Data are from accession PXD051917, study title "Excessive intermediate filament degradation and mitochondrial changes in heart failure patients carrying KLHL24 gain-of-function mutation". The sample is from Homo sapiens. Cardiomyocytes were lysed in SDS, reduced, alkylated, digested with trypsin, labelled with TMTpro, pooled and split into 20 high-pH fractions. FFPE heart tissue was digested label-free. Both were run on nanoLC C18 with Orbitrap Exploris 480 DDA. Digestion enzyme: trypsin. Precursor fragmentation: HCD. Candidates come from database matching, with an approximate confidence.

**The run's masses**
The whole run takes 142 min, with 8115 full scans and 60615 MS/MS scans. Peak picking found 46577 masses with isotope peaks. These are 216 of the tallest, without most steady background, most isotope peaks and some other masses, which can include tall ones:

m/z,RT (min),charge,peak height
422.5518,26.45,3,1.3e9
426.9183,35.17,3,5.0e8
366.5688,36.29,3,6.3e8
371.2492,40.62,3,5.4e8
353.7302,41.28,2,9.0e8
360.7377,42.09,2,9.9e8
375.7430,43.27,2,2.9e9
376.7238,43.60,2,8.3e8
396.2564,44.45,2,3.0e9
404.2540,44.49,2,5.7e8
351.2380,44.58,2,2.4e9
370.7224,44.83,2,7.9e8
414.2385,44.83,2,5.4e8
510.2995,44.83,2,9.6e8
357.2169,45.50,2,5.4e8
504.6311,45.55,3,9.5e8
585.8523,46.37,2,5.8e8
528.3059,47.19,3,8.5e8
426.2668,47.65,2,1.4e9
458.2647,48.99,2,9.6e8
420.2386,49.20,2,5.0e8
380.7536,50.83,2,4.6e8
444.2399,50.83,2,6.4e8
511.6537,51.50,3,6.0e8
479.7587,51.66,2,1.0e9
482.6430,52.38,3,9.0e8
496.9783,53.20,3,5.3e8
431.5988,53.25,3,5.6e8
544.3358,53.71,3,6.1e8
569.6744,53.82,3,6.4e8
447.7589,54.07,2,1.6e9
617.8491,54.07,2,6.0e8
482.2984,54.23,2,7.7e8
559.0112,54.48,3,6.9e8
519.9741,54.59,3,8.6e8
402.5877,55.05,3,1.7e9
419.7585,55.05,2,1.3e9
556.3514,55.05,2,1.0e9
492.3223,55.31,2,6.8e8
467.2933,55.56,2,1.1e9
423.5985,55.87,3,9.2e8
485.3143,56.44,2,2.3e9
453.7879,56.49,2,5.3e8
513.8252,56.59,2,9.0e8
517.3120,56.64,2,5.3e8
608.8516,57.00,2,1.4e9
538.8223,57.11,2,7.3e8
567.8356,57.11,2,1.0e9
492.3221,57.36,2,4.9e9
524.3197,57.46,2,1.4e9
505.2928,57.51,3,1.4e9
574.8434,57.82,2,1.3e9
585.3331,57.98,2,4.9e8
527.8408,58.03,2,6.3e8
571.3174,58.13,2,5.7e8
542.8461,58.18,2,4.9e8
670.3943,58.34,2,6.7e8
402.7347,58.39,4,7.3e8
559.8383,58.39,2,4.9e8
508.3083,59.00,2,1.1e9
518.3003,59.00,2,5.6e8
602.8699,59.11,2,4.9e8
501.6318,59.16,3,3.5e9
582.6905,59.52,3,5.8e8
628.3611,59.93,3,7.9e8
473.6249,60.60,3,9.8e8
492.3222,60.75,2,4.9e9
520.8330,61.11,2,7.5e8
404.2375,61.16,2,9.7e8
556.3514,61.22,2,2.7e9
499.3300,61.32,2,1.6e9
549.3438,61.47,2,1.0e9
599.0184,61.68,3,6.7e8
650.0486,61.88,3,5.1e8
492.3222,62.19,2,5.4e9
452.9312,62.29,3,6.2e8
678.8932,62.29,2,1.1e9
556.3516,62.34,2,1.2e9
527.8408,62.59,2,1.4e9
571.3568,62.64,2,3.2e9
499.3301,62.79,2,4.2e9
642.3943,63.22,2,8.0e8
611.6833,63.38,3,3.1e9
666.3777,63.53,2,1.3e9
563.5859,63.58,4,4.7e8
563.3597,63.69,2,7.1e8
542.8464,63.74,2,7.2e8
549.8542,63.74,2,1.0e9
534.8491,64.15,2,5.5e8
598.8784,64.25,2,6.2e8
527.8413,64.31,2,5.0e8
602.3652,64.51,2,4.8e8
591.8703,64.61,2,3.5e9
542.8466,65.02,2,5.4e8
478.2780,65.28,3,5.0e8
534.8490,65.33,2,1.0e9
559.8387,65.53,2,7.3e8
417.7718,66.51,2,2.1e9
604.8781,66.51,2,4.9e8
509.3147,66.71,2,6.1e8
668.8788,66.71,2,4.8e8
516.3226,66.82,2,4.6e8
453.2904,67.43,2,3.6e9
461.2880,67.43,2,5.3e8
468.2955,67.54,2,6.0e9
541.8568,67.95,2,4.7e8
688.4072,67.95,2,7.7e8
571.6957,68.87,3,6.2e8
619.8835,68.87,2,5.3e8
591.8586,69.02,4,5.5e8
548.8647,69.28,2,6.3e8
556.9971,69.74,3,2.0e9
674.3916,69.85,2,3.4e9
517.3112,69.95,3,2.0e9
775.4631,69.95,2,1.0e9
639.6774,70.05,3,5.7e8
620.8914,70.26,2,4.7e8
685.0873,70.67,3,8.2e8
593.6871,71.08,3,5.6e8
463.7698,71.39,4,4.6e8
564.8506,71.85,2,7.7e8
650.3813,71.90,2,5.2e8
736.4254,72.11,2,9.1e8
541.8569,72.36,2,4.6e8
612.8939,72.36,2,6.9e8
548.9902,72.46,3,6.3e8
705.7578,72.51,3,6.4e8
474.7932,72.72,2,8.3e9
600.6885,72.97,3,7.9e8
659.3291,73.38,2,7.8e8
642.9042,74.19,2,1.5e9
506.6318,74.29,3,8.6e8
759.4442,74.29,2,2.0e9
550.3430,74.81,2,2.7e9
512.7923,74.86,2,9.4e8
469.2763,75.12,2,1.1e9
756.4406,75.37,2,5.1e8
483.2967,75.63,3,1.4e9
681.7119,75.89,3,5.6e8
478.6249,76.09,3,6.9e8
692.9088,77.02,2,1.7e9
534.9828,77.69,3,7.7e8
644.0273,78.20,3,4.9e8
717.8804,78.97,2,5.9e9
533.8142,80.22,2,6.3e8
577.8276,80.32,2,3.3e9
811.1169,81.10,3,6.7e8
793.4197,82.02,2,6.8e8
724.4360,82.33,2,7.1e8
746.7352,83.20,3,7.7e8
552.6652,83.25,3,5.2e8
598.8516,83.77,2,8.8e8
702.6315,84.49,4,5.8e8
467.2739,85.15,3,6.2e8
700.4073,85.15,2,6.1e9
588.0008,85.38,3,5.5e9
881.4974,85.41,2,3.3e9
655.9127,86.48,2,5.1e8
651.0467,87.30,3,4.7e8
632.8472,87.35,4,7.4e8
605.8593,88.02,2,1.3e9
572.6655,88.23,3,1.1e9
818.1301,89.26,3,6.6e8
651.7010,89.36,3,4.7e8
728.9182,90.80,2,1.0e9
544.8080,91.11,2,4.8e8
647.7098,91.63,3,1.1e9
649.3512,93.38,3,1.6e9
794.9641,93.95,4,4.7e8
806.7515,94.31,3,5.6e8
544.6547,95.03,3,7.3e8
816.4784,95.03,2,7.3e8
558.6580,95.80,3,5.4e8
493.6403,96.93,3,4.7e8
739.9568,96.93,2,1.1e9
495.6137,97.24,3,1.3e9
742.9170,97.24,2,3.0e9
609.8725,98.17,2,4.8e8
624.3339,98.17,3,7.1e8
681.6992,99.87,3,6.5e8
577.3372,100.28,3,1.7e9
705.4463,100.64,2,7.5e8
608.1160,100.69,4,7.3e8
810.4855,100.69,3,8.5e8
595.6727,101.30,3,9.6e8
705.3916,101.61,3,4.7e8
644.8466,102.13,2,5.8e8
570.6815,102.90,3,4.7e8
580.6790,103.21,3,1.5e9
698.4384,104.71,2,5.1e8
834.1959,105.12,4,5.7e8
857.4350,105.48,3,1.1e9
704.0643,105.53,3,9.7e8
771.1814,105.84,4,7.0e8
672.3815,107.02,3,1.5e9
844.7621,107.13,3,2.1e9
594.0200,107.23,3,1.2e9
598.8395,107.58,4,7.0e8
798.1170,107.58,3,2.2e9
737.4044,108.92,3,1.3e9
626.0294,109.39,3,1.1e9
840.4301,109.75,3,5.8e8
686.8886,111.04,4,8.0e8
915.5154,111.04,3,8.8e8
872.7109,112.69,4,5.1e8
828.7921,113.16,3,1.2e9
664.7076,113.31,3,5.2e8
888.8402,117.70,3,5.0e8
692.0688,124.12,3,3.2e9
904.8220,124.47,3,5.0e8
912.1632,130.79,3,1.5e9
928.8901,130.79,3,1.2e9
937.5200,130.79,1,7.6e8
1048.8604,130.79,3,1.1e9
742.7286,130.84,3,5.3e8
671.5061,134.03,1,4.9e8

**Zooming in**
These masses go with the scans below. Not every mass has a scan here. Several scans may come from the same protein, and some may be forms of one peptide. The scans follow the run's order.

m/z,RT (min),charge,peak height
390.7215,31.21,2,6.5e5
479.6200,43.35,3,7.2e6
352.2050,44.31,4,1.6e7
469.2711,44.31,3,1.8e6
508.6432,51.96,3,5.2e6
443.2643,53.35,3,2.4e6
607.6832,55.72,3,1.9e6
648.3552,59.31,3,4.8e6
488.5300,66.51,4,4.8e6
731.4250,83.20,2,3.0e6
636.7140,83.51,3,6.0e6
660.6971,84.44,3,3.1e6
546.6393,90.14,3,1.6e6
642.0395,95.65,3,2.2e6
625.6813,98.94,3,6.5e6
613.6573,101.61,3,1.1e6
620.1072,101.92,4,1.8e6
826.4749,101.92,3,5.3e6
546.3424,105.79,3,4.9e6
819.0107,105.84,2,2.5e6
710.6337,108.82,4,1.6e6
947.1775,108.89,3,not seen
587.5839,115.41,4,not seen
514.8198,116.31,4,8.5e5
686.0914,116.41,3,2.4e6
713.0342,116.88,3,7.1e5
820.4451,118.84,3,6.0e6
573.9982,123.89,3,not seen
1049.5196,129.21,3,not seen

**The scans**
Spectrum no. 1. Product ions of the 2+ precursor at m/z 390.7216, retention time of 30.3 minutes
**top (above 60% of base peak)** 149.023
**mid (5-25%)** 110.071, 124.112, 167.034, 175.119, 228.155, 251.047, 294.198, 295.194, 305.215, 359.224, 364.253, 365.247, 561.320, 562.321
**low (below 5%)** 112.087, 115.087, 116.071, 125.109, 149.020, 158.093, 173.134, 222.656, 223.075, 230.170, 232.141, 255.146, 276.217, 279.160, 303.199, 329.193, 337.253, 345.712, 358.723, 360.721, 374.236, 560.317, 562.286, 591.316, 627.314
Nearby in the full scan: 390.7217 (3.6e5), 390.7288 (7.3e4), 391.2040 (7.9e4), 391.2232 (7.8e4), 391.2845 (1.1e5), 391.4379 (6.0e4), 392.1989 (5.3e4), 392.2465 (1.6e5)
Candidate sequences: no reliable match

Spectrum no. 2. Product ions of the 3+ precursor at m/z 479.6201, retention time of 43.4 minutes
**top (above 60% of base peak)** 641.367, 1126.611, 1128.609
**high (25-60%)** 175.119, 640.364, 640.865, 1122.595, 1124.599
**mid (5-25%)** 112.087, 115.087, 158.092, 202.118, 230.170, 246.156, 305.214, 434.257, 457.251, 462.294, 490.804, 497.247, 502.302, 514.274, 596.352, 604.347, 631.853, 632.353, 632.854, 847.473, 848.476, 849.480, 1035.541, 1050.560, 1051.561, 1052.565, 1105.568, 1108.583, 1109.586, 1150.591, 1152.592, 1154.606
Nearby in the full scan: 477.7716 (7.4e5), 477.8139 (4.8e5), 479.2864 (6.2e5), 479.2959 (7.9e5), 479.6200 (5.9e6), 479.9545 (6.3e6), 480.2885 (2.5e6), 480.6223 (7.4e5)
Candidate sequences:
#1 [TMTpro]-EGK[TMTpro]GPNAR [99%]
Source protein: Chromodomain-helicase-DNA-binding protein 4 (CHD4, Q14839)
Annotation:
112.087 imm. R-NH3
158.092 y1-NH3
175.119 y1
246.156 y2
305.214 whole tag
434.257 b1
457.251 y4
462.294 b3++
490.804 b4++
497.247 y5-NH3
502.302 y7++
514.274 y5
596.352 b6++

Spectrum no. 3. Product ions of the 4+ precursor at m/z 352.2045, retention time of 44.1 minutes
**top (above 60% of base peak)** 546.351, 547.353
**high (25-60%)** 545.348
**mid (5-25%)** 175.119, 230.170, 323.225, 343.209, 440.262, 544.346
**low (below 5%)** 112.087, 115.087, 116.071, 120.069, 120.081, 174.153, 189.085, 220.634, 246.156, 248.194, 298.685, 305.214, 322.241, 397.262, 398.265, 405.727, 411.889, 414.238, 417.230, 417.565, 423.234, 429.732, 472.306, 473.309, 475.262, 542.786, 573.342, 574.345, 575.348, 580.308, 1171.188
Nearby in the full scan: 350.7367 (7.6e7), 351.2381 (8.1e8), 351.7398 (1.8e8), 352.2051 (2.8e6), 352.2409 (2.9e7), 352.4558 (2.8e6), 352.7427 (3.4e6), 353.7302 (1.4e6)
Candidate sequences:
#1 [TMTpro]-SRFDRPPAR [90%]
Source protein: Serine/arginine-rich splicing factor 7 (SRSF7, Q16629)
Annotation:
112.087 imm. R-NH3
120.081 imm. F
175.119 y1
220.634 y4++
246.156 y2
298.685 y5++
305.214 whole tag
343.209 y3
405.727 b4++
423.234 y4-NH3
429.732 y7++
440.262 y4
475.262 b5-NH3++

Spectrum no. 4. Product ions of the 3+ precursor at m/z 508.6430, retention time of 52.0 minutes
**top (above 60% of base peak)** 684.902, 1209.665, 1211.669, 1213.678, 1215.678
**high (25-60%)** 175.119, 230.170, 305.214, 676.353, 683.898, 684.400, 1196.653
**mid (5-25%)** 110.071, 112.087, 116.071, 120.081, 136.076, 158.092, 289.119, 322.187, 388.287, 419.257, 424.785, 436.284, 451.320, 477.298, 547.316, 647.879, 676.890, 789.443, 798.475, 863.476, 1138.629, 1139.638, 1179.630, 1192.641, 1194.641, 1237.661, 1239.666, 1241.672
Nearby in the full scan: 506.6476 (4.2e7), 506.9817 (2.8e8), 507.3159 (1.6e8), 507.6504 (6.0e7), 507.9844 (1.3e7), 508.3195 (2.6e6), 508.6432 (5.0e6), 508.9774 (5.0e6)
Candidate sequences:
#1 [TMTpro]-NQELQK[TMTpro]R [98%]
Source protein: Paraspeckle component 1 (PSPC1, Q8WXF1)
Annotation:
112.087 imm. R-NH3
158.092 y1-NH3
175.119 y1
305.214 whole tag
419.257 b1
424.785 y4++
547.316 b2
676.353 b3
789.443 b4

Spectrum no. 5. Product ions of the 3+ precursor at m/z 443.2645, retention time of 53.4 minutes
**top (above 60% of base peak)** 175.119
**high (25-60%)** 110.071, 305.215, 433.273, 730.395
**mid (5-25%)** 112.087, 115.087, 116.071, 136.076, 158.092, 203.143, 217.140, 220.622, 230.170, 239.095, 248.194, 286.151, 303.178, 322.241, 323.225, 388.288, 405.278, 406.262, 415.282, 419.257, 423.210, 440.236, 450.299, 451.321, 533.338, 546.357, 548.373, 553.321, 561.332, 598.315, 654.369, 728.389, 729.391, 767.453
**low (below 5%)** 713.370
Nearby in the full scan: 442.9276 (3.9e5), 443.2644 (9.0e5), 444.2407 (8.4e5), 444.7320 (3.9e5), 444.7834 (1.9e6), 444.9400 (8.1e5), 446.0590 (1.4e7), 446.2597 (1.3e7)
Candidate sequences:
#1 [TMTpro]-QQLTLHQR [99%]
Source protein: Zinc finger protein 82 homolog (ZFP82, Q8N141) (or a close relative)
Annotation:
110.071 imm. H
112.087 imm. R-NH3
158.092 y1-NH3
175.119 y1
220.622 y3++
286.151 y2-NH3
303.178 y2
305.215 whole tag
405.278 a1
423.210 y3-NH3
433.273 b1
440.236 y3
533.338 a2
553.321 y4
561.332 b2
654.369 y5
767.453 y6

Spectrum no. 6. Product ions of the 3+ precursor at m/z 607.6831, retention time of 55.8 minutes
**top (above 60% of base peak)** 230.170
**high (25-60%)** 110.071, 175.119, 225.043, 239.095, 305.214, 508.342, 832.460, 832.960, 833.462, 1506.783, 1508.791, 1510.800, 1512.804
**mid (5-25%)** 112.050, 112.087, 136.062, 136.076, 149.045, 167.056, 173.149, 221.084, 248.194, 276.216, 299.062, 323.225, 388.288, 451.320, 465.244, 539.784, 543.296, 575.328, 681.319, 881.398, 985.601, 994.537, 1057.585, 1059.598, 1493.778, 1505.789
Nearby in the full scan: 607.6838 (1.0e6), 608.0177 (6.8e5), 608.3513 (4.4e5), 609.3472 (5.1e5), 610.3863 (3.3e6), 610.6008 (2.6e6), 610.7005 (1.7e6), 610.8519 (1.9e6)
Candidate sequences:
#1 [TMTpro]-C[Carbamidomethyl]TDAEK[TMTpro]GK[TMTpro] [90%]
Source protein: Guanylate cyclase soluble subunit beta-1 (GUCY1B1, Q02153)
Annotation:
305.214 whole tag
451.320 y1
465.244 b1
508.342 y2
681.319 b3
881.398 b5

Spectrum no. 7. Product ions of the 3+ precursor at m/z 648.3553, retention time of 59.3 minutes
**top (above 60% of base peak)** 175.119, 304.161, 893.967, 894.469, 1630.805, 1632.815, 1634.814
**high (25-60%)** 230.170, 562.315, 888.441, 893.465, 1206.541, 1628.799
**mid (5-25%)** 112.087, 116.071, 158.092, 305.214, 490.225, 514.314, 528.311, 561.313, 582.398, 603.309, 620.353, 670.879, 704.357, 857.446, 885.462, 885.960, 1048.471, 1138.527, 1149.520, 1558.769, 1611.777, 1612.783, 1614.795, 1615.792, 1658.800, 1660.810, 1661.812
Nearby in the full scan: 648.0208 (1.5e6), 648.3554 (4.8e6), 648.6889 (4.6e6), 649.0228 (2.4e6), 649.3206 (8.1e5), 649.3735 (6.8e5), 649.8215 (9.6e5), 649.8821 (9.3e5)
Candidate sequences:
#1 [TMTpro]-K[TMTpro]GTC[Carbamidomethyl]PSTLGEER [99%]
Source protein: Probable thioesterase PNKD (PNKD, Q8N490)
Annotation:
112.087 imm. R-NH3
158.092 y1-NH3
175.119 y1
304.161 y2
305.214 whole tag
490.225 y4
528.311 b4++
603.309 y5
620.353 b6++
670.879 b7++
704.357 y6
888.441 y8
1048.471 y9
1149.520 y10
1206.541 y11

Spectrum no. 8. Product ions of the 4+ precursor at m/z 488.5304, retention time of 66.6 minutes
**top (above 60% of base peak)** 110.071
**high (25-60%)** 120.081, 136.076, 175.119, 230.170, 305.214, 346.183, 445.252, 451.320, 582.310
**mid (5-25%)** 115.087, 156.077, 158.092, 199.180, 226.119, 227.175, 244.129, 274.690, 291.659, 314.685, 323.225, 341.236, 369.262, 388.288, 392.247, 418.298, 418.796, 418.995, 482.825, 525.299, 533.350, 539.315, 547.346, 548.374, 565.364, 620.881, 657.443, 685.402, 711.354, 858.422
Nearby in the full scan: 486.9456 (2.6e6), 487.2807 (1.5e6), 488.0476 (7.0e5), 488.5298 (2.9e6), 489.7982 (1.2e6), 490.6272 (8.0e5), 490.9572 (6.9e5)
Candidate sequences:
#1 [TMTpro]-K[TMTpro]VQEFEHVNGR [99%]
Source protein: Chromodomain-helicase-DNA-binding protein 4 (CHD4, Q14839)
Annotation:
110.071 imm. H
120.081 imm. F
158.092 y1-NH3
175.119 y1
291.659 y5++
305.214 whole tag
346.183 y3
369.262 b1++
418.796 b2++
445.252 y4
482.825 b3++
547.346 b4++
582.310 y5
620.881 b5++
685.402 b6++
711.354 y6
858.422 y7

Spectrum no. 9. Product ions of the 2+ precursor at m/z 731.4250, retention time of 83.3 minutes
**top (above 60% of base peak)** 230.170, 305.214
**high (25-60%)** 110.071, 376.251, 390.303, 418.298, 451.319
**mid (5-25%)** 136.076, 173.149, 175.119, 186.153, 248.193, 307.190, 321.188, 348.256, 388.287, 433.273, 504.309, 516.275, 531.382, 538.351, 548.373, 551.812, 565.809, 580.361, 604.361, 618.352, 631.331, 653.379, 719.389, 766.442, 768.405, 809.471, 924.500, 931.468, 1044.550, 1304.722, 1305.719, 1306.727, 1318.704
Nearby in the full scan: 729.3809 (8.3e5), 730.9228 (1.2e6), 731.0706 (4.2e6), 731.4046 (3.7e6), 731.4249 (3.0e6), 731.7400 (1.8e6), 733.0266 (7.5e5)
Candidate sequences:
#1 [TMTpro]-IIYDDSK[TMTpro] [99%]
Source protein: Guanylate cyclase soluble subunit beta-1 (GUCY1B1, Q02153)
Annotation:
136.076 imm. Y
305.214 whole tag
390.303 a1
418.298 b1
451.319 y1
531.382 b2
538.351 y2
653.379 y3
768.405 y4
809.471 b4
924.500 b5
931.468 y5
1044.550 y6

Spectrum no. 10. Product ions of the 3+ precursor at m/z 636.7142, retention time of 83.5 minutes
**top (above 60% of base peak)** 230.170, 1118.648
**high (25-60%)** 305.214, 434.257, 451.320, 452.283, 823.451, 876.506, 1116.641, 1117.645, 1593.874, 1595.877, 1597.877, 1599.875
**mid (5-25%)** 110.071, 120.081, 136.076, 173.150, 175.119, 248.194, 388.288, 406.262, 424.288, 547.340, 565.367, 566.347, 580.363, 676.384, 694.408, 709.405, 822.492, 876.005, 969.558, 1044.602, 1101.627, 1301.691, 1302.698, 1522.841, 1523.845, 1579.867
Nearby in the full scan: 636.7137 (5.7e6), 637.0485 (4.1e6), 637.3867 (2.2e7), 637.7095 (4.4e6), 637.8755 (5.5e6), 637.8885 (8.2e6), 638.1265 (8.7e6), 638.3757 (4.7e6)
Candidate sequences:
#1 [TMTpro]-ELEFSK[TMTpro]DK[TMTpro] [99%]
Source protein: ATP-dependent zinc metalloprotease YME1L1 (YME1L1, Q96TA2)
Annotation:
120.081 imm. F
305.214 whole tag
406.262 a1
434.257 b1
451.320 y1
547.340 b2
566.347 y2
676.384 b3
823.451 b4

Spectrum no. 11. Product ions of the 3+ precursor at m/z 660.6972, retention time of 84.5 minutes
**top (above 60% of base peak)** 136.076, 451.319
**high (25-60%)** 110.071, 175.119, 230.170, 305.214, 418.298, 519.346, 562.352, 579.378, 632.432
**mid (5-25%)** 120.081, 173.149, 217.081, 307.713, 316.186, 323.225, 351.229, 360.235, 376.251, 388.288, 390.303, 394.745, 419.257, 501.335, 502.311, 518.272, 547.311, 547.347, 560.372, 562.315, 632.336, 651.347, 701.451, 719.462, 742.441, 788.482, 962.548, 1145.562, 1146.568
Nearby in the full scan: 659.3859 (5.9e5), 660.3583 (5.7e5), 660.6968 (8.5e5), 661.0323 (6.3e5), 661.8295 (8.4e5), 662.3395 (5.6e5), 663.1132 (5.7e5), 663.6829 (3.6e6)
Candidate sequences:
#1 [TMTpro]-ITLSSSSEEYQK[TMTpro] [99%]
Source protein: Protein mono-ADP-ribosyltransferase PARP12 (PARP12, Q9H0J9)
Annotation:
136.076 imm. Y
217.081 internal SE
305.214 whole tag
390.303 a1
418.298 b1
451.319 y1
501.335 b2-H2O
519.346 b2
562.352 y2-NH3
579.378 y2
632.432 b3
701.451 b4-H2O
719.462 b4
742.441 y3
788.482 b5-H2O
962.548 b7-H2O

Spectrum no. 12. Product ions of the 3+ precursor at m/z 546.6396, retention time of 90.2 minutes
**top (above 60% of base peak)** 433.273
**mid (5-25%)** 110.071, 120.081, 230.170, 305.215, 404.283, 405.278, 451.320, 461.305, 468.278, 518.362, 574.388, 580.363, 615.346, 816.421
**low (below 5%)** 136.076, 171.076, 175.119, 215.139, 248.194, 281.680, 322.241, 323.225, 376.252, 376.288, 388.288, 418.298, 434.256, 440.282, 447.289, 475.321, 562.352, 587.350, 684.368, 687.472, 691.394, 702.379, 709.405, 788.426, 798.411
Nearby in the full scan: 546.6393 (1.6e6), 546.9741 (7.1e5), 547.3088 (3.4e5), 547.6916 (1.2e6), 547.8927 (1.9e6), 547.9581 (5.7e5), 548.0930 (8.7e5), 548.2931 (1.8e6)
Candidate sequences:
#1 [TMTpro]-YFSNIEEK[TMTpro] [99%]
Source protein: Iron-sulfur cluster co-chaperone protein HscB (HSCB, Q8IWL3)
Annotation:
120.081 imm. F
136.076 imm. Y
281.680 y2-H2O++
305.215 whole tag
440.282 a1
451.320 y1
468.278 b1
562.352 y2-H2O
580.363 y2
587.350 a2
615.346 b2
684.368 b3-H2O
691.394 y3-H2O
702.379 b3
709.405 y3
788.426 a4
798.411 b4-H2O
816.421 b4

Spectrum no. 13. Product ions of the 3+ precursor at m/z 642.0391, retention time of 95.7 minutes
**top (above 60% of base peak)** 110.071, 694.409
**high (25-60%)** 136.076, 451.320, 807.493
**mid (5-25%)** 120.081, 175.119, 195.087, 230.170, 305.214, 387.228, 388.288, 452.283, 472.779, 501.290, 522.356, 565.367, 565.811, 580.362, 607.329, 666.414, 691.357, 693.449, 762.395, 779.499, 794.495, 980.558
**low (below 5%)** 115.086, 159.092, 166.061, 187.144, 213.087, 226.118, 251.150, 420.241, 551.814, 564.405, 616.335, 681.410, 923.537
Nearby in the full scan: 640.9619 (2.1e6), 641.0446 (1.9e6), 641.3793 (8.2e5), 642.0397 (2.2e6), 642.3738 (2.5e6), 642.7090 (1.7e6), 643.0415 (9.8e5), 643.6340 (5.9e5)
Candidate sequences:
#1 [TMTpro]-FLEIHGETIEK[TMTpro] [99%]
Source protein: Ganglioside-induced differentiation-associated protein 2 (GDAP2, Q9NXN4)
Annotation:
110.071 imm. H
120.081 imm. F
195.087 internal HG
251.150 internal IH
305.214 whole tag
451.320 y1
452.283 b1
472.779 b5++
501.290 b6++
565.367 b2
565.811 b7++
580.362 y2
607.329 b8-H2O++
616.335 b8++
666.414 a3
693.449 y3
694.409 b3
779.499 a4
794.495 y4
807.493 b4
923.537 y5
980.558 y6

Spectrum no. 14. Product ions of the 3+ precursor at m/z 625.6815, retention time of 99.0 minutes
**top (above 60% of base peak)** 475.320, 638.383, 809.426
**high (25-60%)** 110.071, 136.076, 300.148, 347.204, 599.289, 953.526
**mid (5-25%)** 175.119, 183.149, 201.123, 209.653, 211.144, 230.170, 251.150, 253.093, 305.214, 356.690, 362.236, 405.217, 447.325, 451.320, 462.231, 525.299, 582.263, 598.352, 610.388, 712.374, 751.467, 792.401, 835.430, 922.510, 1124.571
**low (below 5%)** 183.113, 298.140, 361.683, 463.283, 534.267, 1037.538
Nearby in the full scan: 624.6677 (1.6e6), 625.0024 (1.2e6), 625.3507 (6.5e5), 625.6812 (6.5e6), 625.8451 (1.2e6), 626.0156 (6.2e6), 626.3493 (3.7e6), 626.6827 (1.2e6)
Candidate sequences:
#1 [TMTpro]-GLYLSDIPLHDATR [99%]
Source protein: Guanylate cyclase soluble subunit beta-1 (GUCY1B1, Q02153)
Annotation:
110.071 imm. H
136.076 imm. Y
175.119 y1
183.113 internal LS-H2O
183.149 internal IP-CO
201.123 internal LS
211.144 internal IP
251.150 internal LH
253.093 internal HD
300.148 y5++
305.214 whole tag
347.204 y3
356.690 y6++
362.236 b1
405.217 y7++
447.325 a2
462.231 y4
475.320 b2
534.267 internal PLHDA
582.263 y5-NH3
599.289 y5
610.388 a3
638.383 b3
712.374 y6
751.467 b4
792.401 y7-NH3
809.426 y7
922.510 y8
953.526 b6
1037.538 y9
1124.571 y10

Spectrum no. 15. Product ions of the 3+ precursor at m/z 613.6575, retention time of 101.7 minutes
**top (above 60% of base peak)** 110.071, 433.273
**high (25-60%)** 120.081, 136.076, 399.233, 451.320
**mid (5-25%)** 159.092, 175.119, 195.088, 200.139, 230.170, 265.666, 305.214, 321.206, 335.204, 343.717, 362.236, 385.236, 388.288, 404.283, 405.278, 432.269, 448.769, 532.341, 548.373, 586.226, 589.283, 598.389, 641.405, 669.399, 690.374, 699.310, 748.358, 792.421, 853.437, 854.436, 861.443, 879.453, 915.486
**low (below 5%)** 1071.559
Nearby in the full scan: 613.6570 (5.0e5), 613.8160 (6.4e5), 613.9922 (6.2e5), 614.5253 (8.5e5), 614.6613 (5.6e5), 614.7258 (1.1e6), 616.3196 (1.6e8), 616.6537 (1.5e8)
Candidate sequences:
#1 [TMTpro]-VSWDSVLSAEQTGR [90%]
Source protein: Nucleolar MIF4G domain-containing protein 1 (NOM1, Q5C9Z4)
Annotation:
159.092 imm. W
175.119 y1
305.214 whole tag
404.283 b1
748.358 y7
792.421 b4
861.443 y8
879.453 b5

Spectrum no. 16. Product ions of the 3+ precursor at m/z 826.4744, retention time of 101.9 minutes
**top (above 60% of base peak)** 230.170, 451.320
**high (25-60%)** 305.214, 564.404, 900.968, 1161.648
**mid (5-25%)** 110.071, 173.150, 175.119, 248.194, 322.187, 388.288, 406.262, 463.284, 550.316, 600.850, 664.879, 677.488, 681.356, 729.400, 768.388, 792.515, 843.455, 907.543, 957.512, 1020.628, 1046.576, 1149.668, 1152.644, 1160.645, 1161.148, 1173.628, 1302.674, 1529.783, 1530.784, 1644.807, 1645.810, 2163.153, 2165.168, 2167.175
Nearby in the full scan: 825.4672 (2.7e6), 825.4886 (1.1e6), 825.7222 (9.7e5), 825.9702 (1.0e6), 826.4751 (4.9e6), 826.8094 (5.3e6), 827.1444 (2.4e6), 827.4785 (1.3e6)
Candidate sequences:
#1 [TMTpro]-TGSMSK[TMTpro]QELDDILK[TMTpro] [99%]
Source protein: Chromodomain-helicase-DNA-binding protein 4 (CHD4, Q14839)
Annotation:
305.214 whole tag
406.262 b1
451.320 y1
463.284 b2
550.316 b3
564.404 y2
600.850 b6++
664.879 b7++
677.488 y3
681.356 b4
729.400 b8++
768.388 b5
792.515 y4
843.455 b10++
900.968 b11++
907.543 y5
957.512 b12++
1020.628 y6
1149.668 y7

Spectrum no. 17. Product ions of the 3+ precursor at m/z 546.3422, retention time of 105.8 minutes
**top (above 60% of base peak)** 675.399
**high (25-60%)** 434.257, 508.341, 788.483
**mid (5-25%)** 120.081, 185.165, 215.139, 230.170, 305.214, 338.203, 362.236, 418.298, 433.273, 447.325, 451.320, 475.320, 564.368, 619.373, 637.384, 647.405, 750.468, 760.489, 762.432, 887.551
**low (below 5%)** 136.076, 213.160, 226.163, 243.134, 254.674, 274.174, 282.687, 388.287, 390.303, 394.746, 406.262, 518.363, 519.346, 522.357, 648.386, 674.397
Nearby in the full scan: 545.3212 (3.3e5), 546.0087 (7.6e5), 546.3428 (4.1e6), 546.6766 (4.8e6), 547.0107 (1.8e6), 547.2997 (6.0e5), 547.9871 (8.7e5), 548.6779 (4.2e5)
Candidate sequences:
#1 [TMTpro]-EIQIVLEGK[TMTpro] [99%]
Source protein: ATP-dependent zinc metalloprotease YME1L1 (YME1L1, Q96TA2)
Annotation:
185.165 internal IV-CO
213.160 internal IV
215.139 internal LE-CO
226.163 y1++
243.134 internal LE
254.674 y2++
305.214 whole tag
406.262 a1
434.257 b1
451.320 y1
508.341 y2
519.346 a2
619.373 y3-H2O
637.384 y3
647.405 a3
675.399 b3
750.468 y4
760.489 a4
788.483 b4
887.551 b5

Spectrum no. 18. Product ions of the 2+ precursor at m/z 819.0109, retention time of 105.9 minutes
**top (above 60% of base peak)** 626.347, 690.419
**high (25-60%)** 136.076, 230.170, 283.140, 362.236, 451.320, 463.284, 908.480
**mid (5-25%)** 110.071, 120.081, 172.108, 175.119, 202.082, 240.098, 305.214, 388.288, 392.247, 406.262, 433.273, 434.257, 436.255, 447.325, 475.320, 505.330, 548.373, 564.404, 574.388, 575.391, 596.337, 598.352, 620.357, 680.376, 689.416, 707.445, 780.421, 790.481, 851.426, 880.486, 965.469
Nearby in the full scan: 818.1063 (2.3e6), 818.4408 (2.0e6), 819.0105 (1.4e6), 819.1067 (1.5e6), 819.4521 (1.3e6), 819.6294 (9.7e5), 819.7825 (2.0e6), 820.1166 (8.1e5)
Candidate sequences:
#1 [TMTpro]-IEAGIERIK[TMTpro] [35%]
#2 [TMTpro]-EIQIVLEGK[TMTpro] [15%]
#3 [TMTpro]-VAVLEQEIK[TMTpro] [10%]
Another sequence also explains some of the peaks.
Annotation for the first candidate:
305.214 whole tag
451.320 y1
564.404 y2

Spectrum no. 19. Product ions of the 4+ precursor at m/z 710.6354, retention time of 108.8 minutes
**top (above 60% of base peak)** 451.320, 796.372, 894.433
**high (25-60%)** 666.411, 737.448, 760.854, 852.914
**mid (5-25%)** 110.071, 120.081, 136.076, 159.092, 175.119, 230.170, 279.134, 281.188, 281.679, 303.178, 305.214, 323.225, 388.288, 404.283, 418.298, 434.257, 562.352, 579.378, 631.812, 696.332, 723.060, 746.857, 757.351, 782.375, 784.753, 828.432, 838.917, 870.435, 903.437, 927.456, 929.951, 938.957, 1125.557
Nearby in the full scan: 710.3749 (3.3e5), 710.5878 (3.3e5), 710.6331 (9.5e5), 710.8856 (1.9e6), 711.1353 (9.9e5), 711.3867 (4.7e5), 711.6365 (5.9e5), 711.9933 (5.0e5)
Candidate sequences:
#1 [TMTpro]-EYC[Carbamidomethyl]LGPTHEEAITALIASQK[TMTpro] [99%]
Source protein: Probable proline--tRNA ligase, mitochondrial (PARS2, Q7L3T8)
Annotation:
110.071 imm. H
136.076 imm. Y
281.679 y2-NH3++
305.214 whole tag
434.257 b1
451.320 y1
562.352 y2-NH3
579.378 y2
631.812 b8++
666.411 y3
696.332 b9++
737.448 y4
757.351 b3
760.854 b10++
796.372 b11++
852.914 b12++
870.435 b4
894.433 b13-H2O++
903.437 b13++
927.456 b5
929.951 b14-H2O++
938.957 b14++
1125.557 b7

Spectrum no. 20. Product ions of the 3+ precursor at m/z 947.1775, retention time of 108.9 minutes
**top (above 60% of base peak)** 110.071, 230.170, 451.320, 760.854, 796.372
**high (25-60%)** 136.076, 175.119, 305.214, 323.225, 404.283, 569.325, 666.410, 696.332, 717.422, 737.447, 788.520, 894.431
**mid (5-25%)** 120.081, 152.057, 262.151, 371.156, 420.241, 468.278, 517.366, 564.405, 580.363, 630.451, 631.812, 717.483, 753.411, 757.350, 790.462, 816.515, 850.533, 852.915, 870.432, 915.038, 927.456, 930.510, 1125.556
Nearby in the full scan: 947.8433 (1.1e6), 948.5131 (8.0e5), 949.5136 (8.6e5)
The same neutral mass as scan 19, at another charge and at about the same time. Shared peaks include that scan's b8++, b9++, b10++, b11++, b12++, y1, y3 and y4.
Candidate sequences:
#1 [TMTpro]-EYC[Carbamidomethyl]LGPTHEEAITALIASQK[TMTpro] [98%]
Source protein: Probable proline--tRNA ligase, mitochondrial (PARS2, Q7L3T8)
Annotation:
110.071 imm. H
136.076 imm. Y
305.214 whole tag
451.320 y1
569.325 a2
631.812 b8++
666.410 y3
696.332 b9++
737.447 y4
757.350 b3
760.854 b10++
796.372 b11++
850.533 y5
852.915 b12++
870.432 b4
894.431 b13-H2O++
927.456 b5
1125.556 b7

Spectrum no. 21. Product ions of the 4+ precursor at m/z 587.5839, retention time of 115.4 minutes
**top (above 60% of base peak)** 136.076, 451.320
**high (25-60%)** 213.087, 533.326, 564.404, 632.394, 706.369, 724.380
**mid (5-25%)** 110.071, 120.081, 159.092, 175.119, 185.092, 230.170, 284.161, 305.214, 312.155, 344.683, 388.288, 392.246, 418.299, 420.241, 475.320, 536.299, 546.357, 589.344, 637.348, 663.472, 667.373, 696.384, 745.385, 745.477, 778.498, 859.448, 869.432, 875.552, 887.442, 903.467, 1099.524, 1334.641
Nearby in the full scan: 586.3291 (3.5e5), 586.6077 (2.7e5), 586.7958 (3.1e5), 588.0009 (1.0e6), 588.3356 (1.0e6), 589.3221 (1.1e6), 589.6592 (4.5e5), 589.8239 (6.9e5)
Candidate sequences:
#1 [TMTpro]-DLVLLGEQFREEYK[TMTpro] [90%]
Source protein: Guanylate cyclase soluble subunit beta-1 (GUCY1B1, Q02153)
Annotation:
120.081 imm. F
136.076 imm. Y
305.214 whole tag
392.246 a1
420.241 b1
451.320 y1
533.326 b2
632.394 b3
745.385 y9++
745.477 b4
Probable co-eluting peptide: [TMTpro]-SSGTSYPDVLK[TMTpro] (3+, m/z 588.00): b3 536.299, y2 564.404, b4 637.348, y3 663.472, b5 724.380, y4 778.498, y5 875.552, b6 887.442, b8 1099.524

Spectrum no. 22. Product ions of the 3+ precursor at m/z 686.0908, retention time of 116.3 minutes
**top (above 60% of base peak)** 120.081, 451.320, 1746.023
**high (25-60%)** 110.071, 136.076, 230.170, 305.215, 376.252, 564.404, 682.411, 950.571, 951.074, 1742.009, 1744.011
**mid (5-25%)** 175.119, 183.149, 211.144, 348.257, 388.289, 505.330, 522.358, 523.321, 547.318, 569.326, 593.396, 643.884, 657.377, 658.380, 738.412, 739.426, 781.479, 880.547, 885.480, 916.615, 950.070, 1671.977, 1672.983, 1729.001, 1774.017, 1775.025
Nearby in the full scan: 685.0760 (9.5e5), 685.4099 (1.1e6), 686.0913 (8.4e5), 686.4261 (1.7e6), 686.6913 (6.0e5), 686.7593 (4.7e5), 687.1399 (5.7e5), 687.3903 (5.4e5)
Candidate sequences:
#1 [TMTpro]-AFSQFVRPLIAAK[TMTpro] [99%]
Source protein: Chromodomain-helicase-DNA-binding protein 4 (CHD4, Q14839)
Annotation:
120.081 imm. F
305.215 whole tag
348.257 a1
376.252 b1
451.320 y1
505.330 y2-NH3
522.358 y2
523.321 b2
593.396 y3
738.412 b4
885.480 b5
916.615 y6

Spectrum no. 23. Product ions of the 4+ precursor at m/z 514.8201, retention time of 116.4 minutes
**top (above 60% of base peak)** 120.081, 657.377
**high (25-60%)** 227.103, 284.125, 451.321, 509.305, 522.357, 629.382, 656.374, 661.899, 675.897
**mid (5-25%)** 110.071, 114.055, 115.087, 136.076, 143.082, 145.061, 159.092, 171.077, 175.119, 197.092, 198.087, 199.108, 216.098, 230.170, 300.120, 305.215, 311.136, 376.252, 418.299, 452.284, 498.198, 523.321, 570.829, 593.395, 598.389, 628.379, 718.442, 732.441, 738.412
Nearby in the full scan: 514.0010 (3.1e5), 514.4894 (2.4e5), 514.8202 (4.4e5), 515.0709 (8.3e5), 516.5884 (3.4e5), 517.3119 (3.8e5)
The same neutral mass as scan 22, in a different charge state and at about the same time. Recurring here: scan 22's b1, b2, b4, y1, y2 and y3.
Candidate sequences:
#1 [TMTpro]-AFSQFVRPLIAAK[TMTpro] [99%]
Source protein: Chromodomain-helicase-DNA-binding protein 4 (CHD4, Q14839)
Annotation:
120.081 imm. F
305.215 whole tag
376.252 b1
451.321 y1
522.357 y2
523.321 b2
570.829 b7++
593.395 y3
675.897 b9++
732.441 b10++
738.412 b4

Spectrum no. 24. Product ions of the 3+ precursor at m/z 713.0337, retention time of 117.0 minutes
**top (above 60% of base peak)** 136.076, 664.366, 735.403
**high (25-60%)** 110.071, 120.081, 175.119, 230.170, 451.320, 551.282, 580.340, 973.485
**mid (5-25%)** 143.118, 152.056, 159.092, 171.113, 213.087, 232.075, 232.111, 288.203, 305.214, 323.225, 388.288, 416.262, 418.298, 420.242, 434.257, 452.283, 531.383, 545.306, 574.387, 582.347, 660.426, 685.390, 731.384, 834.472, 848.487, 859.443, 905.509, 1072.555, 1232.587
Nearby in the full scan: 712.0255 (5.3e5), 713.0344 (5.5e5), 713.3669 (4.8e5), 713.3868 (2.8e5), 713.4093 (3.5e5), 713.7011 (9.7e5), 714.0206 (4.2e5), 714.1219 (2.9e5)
Candidate sequences:
#1 [TMTpro]-DMLAVAC[Carbamidomethyl]VNQWEQLR [99%]
Source protein: E3 ubiquitin-protein ligase TRIM47 (TRIM47, Q96LD4)
Annotation:
143.118 internal AV-CO
159.092 imm. W
171.113 internal AV
175.119 y1
232.075 internal AC[Carbamidomethyl]
288.203 y2
305.214 whole tag
416.262 y3
420.242 b1
545.306 y4
551.282 b2
664.366 b3
731.384 y5
735.403 b4
834.472 b5
859.443 y6
905.509 b6
973.485 y7
1072.555 y8
1232.587 y9

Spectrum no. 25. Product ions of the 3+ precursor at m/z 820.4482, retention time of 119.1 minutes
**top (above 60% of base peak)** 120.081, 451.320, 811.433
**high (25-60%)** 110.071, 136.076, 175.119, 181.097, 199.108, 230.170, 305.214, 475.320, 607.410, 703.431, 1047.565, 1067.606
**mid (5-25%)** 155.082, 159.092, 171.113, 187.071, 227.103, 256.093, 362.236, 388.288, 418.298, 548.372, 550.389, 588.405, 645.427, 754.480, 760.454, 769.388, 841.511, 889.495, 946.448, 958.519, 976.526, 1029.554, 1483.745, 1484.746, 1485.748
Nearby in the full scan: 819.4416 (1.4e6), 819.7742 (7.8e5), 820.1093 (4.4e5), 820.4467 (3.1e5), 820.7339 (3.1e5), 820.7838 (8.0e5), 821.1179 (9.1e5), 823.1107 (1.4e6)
Candidate sequences:
#1 [TMTpro]-GILDGESAPTFPESFGVK[TMTpro] [99%]
Source protein: ADP-ribosylhydrolase ARH1 (ADPRH, P54922)
Annotation:
120.081 imm. F
171.113 internal PT-CO
181.097 internal PT-H2O
187.071 internal GE
199.108 internal PT
227.103 internal PE
305.214 whole tag
362.236 b1
451.320 y1
475.320 b2
550.389 y2
588.405 b3
607.410 y3
703.431 b4
754.480 y4
760.454 b5
841.511 y5
889.495 b6
958.519 b7-H2O
976.526 b7
1029.554 b8-H2O
1047.565 b8
1067.606 y7

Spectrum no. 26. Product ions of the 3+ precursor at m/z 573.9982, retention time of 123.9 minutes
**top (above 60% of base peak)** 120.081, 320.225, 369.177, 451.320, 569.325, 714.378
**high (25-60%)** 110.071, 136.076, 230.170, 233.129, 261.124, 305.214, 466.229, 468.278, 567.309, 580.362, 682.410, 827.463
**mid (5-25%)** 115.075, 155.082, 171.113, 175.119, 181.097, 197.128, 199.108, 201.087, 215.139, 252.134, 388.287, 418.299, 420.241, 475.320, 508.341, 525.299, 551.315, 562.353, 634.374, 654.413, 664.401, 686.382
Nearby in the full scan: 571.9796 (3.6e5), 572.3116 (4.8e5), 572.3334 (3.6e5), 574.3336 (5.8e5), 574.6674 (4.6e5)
Candidate sequences:
#1 [TMTpro]-DFFLAELEK[TMTpro] [99%]
Source protein: Kalirin (KALRN, O60229)
Annotation:
120.081 imm. F
305.214 whole tag
420.241 b1
451.320 y1
562.353 y2-H2O
567.309 b2
580.362 y2
686.382 a3
714.378 b3
827.463 b4

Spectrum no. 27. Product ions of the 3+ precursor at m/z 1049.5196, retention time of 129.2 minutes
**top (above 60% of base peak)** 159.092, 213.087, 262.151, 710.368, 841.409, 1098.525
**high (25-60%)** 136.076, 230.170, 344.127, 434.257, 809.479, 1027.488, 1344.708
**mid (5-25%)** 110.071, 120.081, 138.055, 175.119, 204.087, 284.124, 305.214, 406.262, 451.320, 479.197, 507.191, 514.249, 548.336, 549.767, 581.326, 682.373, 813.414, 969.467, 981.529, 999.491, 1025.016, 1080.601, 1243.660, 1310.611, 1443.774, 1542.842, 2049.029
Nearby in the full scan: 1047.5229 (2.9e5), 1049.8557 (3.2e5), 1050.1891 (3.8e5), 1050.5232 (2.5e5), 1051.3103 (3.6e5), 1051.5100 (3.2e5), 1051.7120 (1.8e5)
Candidate sequences:
#1 [TMTpro]-EFEMWAPDMYVVTYVGDK[TMTpro]DSR [99%]
Source protein: Chromodomain-helicase-DNA-binding protein 4 (CHD4, Q14839)
Annotation:
120.081 imm. F
136.076 imm. Y
159.092 imm. W
175.119 y1
213.087 internal PD
262.151 y2
284.124 internal APD
305.214 whole tag
344.127 internal PDM
406.262 a1
434.257 b1
507.191 internal PDMY
548.336 internal DK[TMTpro]
581.326 b2
682.373 a3
710.368 b3
809.479 y4
813.414 a4
841.409 b4
981.529 y6
999.491 a5
1025.016 y15++
1027.488 b5
1080.601 y7
1098.525 b6
1243.660 y8
1310.611 b8
1344.708 y9
1443.774 y10
1542.842 y11
2049.029 y15

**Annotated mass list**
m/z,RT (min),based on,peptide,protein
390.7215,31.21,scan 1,not assigned,-
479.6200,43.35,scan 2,[TMTpro]-EGK[TMTpro]GPNAR,CHD4
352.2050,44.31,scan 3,[TMTpro]-SRFDRPPAR,SRSF7
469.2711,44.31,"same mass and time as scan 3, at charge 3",[TMTpro]-SRFDRPPAR,SRSF7
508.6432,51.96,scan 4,[TMTpro]-NQELQK[TMTpro]R,PSPC1
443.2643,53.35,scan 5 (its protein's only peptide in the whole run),[TMTpro]-QQLTLHQR,ZFP82 (or a close relative) (rests on one peptide)
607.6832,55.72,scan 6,[TMTpro]-C[Carbamidomethyl]TDAEK[TMTpro]GK[TMTpro],GUCY1B1
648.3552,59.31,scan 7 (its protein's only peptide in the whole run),[TMTpro]-K[TMTpro]GTC[Carbamidomethyl]PSTLGEER,PNKD (rests on one peptide)
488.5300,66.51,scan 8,[TMTpro]-K[TMTpro]VQEFEHVNGR,CHD4
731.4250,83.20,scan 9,[TMTpro]-IIYDDSK[TMTpro],GUCY1B1
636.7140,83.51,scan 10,[TMTpro]-ELEFSK[TMTpro]DK[TMTpro],YME1L1
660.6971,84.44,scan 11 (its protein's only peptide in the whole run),[TMTpro]-ITLSSSSEEYQK[TMTpro],PARP12 (rests on one peptide)
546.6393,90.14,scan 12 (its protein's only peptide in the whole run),[TMTpro]-YFSNIEEK[TMTpro],HSCB (rests on one peptide)
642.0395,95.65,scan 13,[TMTpro]-FLEIHGETIEK[TMTpro],GDAP2
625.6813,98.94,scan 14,[TMTpro]-GLYLSDIPLHDATR,GUCY1B1
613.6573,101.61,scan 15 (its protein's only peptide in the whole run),[TMTpro]-VSWDSVLSAEQTGR,NOM1 (rests on one peptide)
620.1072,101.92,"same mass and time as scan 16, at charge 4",[TMTpro]-TGSMSK[TMTpro]QELDDILK[TMTpro],CHD4
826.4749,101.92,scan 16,[TMTpro]-TGSMSK[TMTpro]QELDDILK[TMTpro],CHD4
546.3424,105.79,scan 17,[TMTpro]-EIQIVLEGK[TMTpro],YME1L1
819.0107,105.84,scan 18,[TMTpro]-IEAGIERIK[TMTpro] (only a guess),-
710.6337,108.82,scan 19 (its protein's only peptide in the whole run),[TMTpro]-EYC[Carbamidomethyl]LGPTHEEAITALIASQK[TMTpro],PARS2 (rests on one peptide)
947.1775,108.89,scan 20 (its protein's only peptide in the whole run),[TMTpro]-EYC[Carbamidomethyl]LGPTHEEAITALIASQK[TMTpro],PARS2 (rests on one peptide)
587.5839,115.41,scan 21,[TMTpro]-DLVLLGEQFREEYK[TMTpro],GUCY1B1
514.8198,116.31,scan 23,[TMTpro]-AFSQFVRPLIAAK[TMTpro],CHD4
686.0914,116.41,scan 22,[TMTpro]-AFSQFVRPLIAAK[TMTpro],CHD4
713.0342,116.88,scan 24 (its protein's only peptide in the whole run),[TMTpro]-DMLAVAC[Carbamidomethyl]VNQWEQLR,TRIM47 (rests on one peptide)
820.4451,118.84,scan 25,[TMTpro]-GILDGESAPTFPESFGVK[TMTpro],ADPRH
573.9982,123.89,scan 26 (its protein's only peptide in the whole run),[TMTpro]-DFFLAELEK[TMTpro],KALRN (rests on one peptide)
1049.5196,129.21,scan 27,[TMTpro]-EFEMWAPDMYVVTYVGDK[TMTpro]DSR,CHD4

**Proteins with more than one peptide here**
- Scans 2, 8, 16, 22, 23 and 27: 5 peptides of Chromodomain-helicase-DNA-binding protein 4 (CHD4, Q14839). These scans cover residues 180-192, 264-271, 793-813, 1207-1220 and 1505-1515 of its 1912 residues.
- Scans 6, 9, 14 and 21: 4 peptides of Guanylate cyclase soluble subunit beta-1 (GUCY1B1, Q02153). These scans cover residues 41-47, 122-129 and 337-364 of its 619 residues.
- Scans 10 and 17: 2 peptides of ATP-dependent zinc metalloprotease YME1L1 (YME1L1, Q96TA2). These scans cover residues 569-576 and 760-768 of its 773 residues.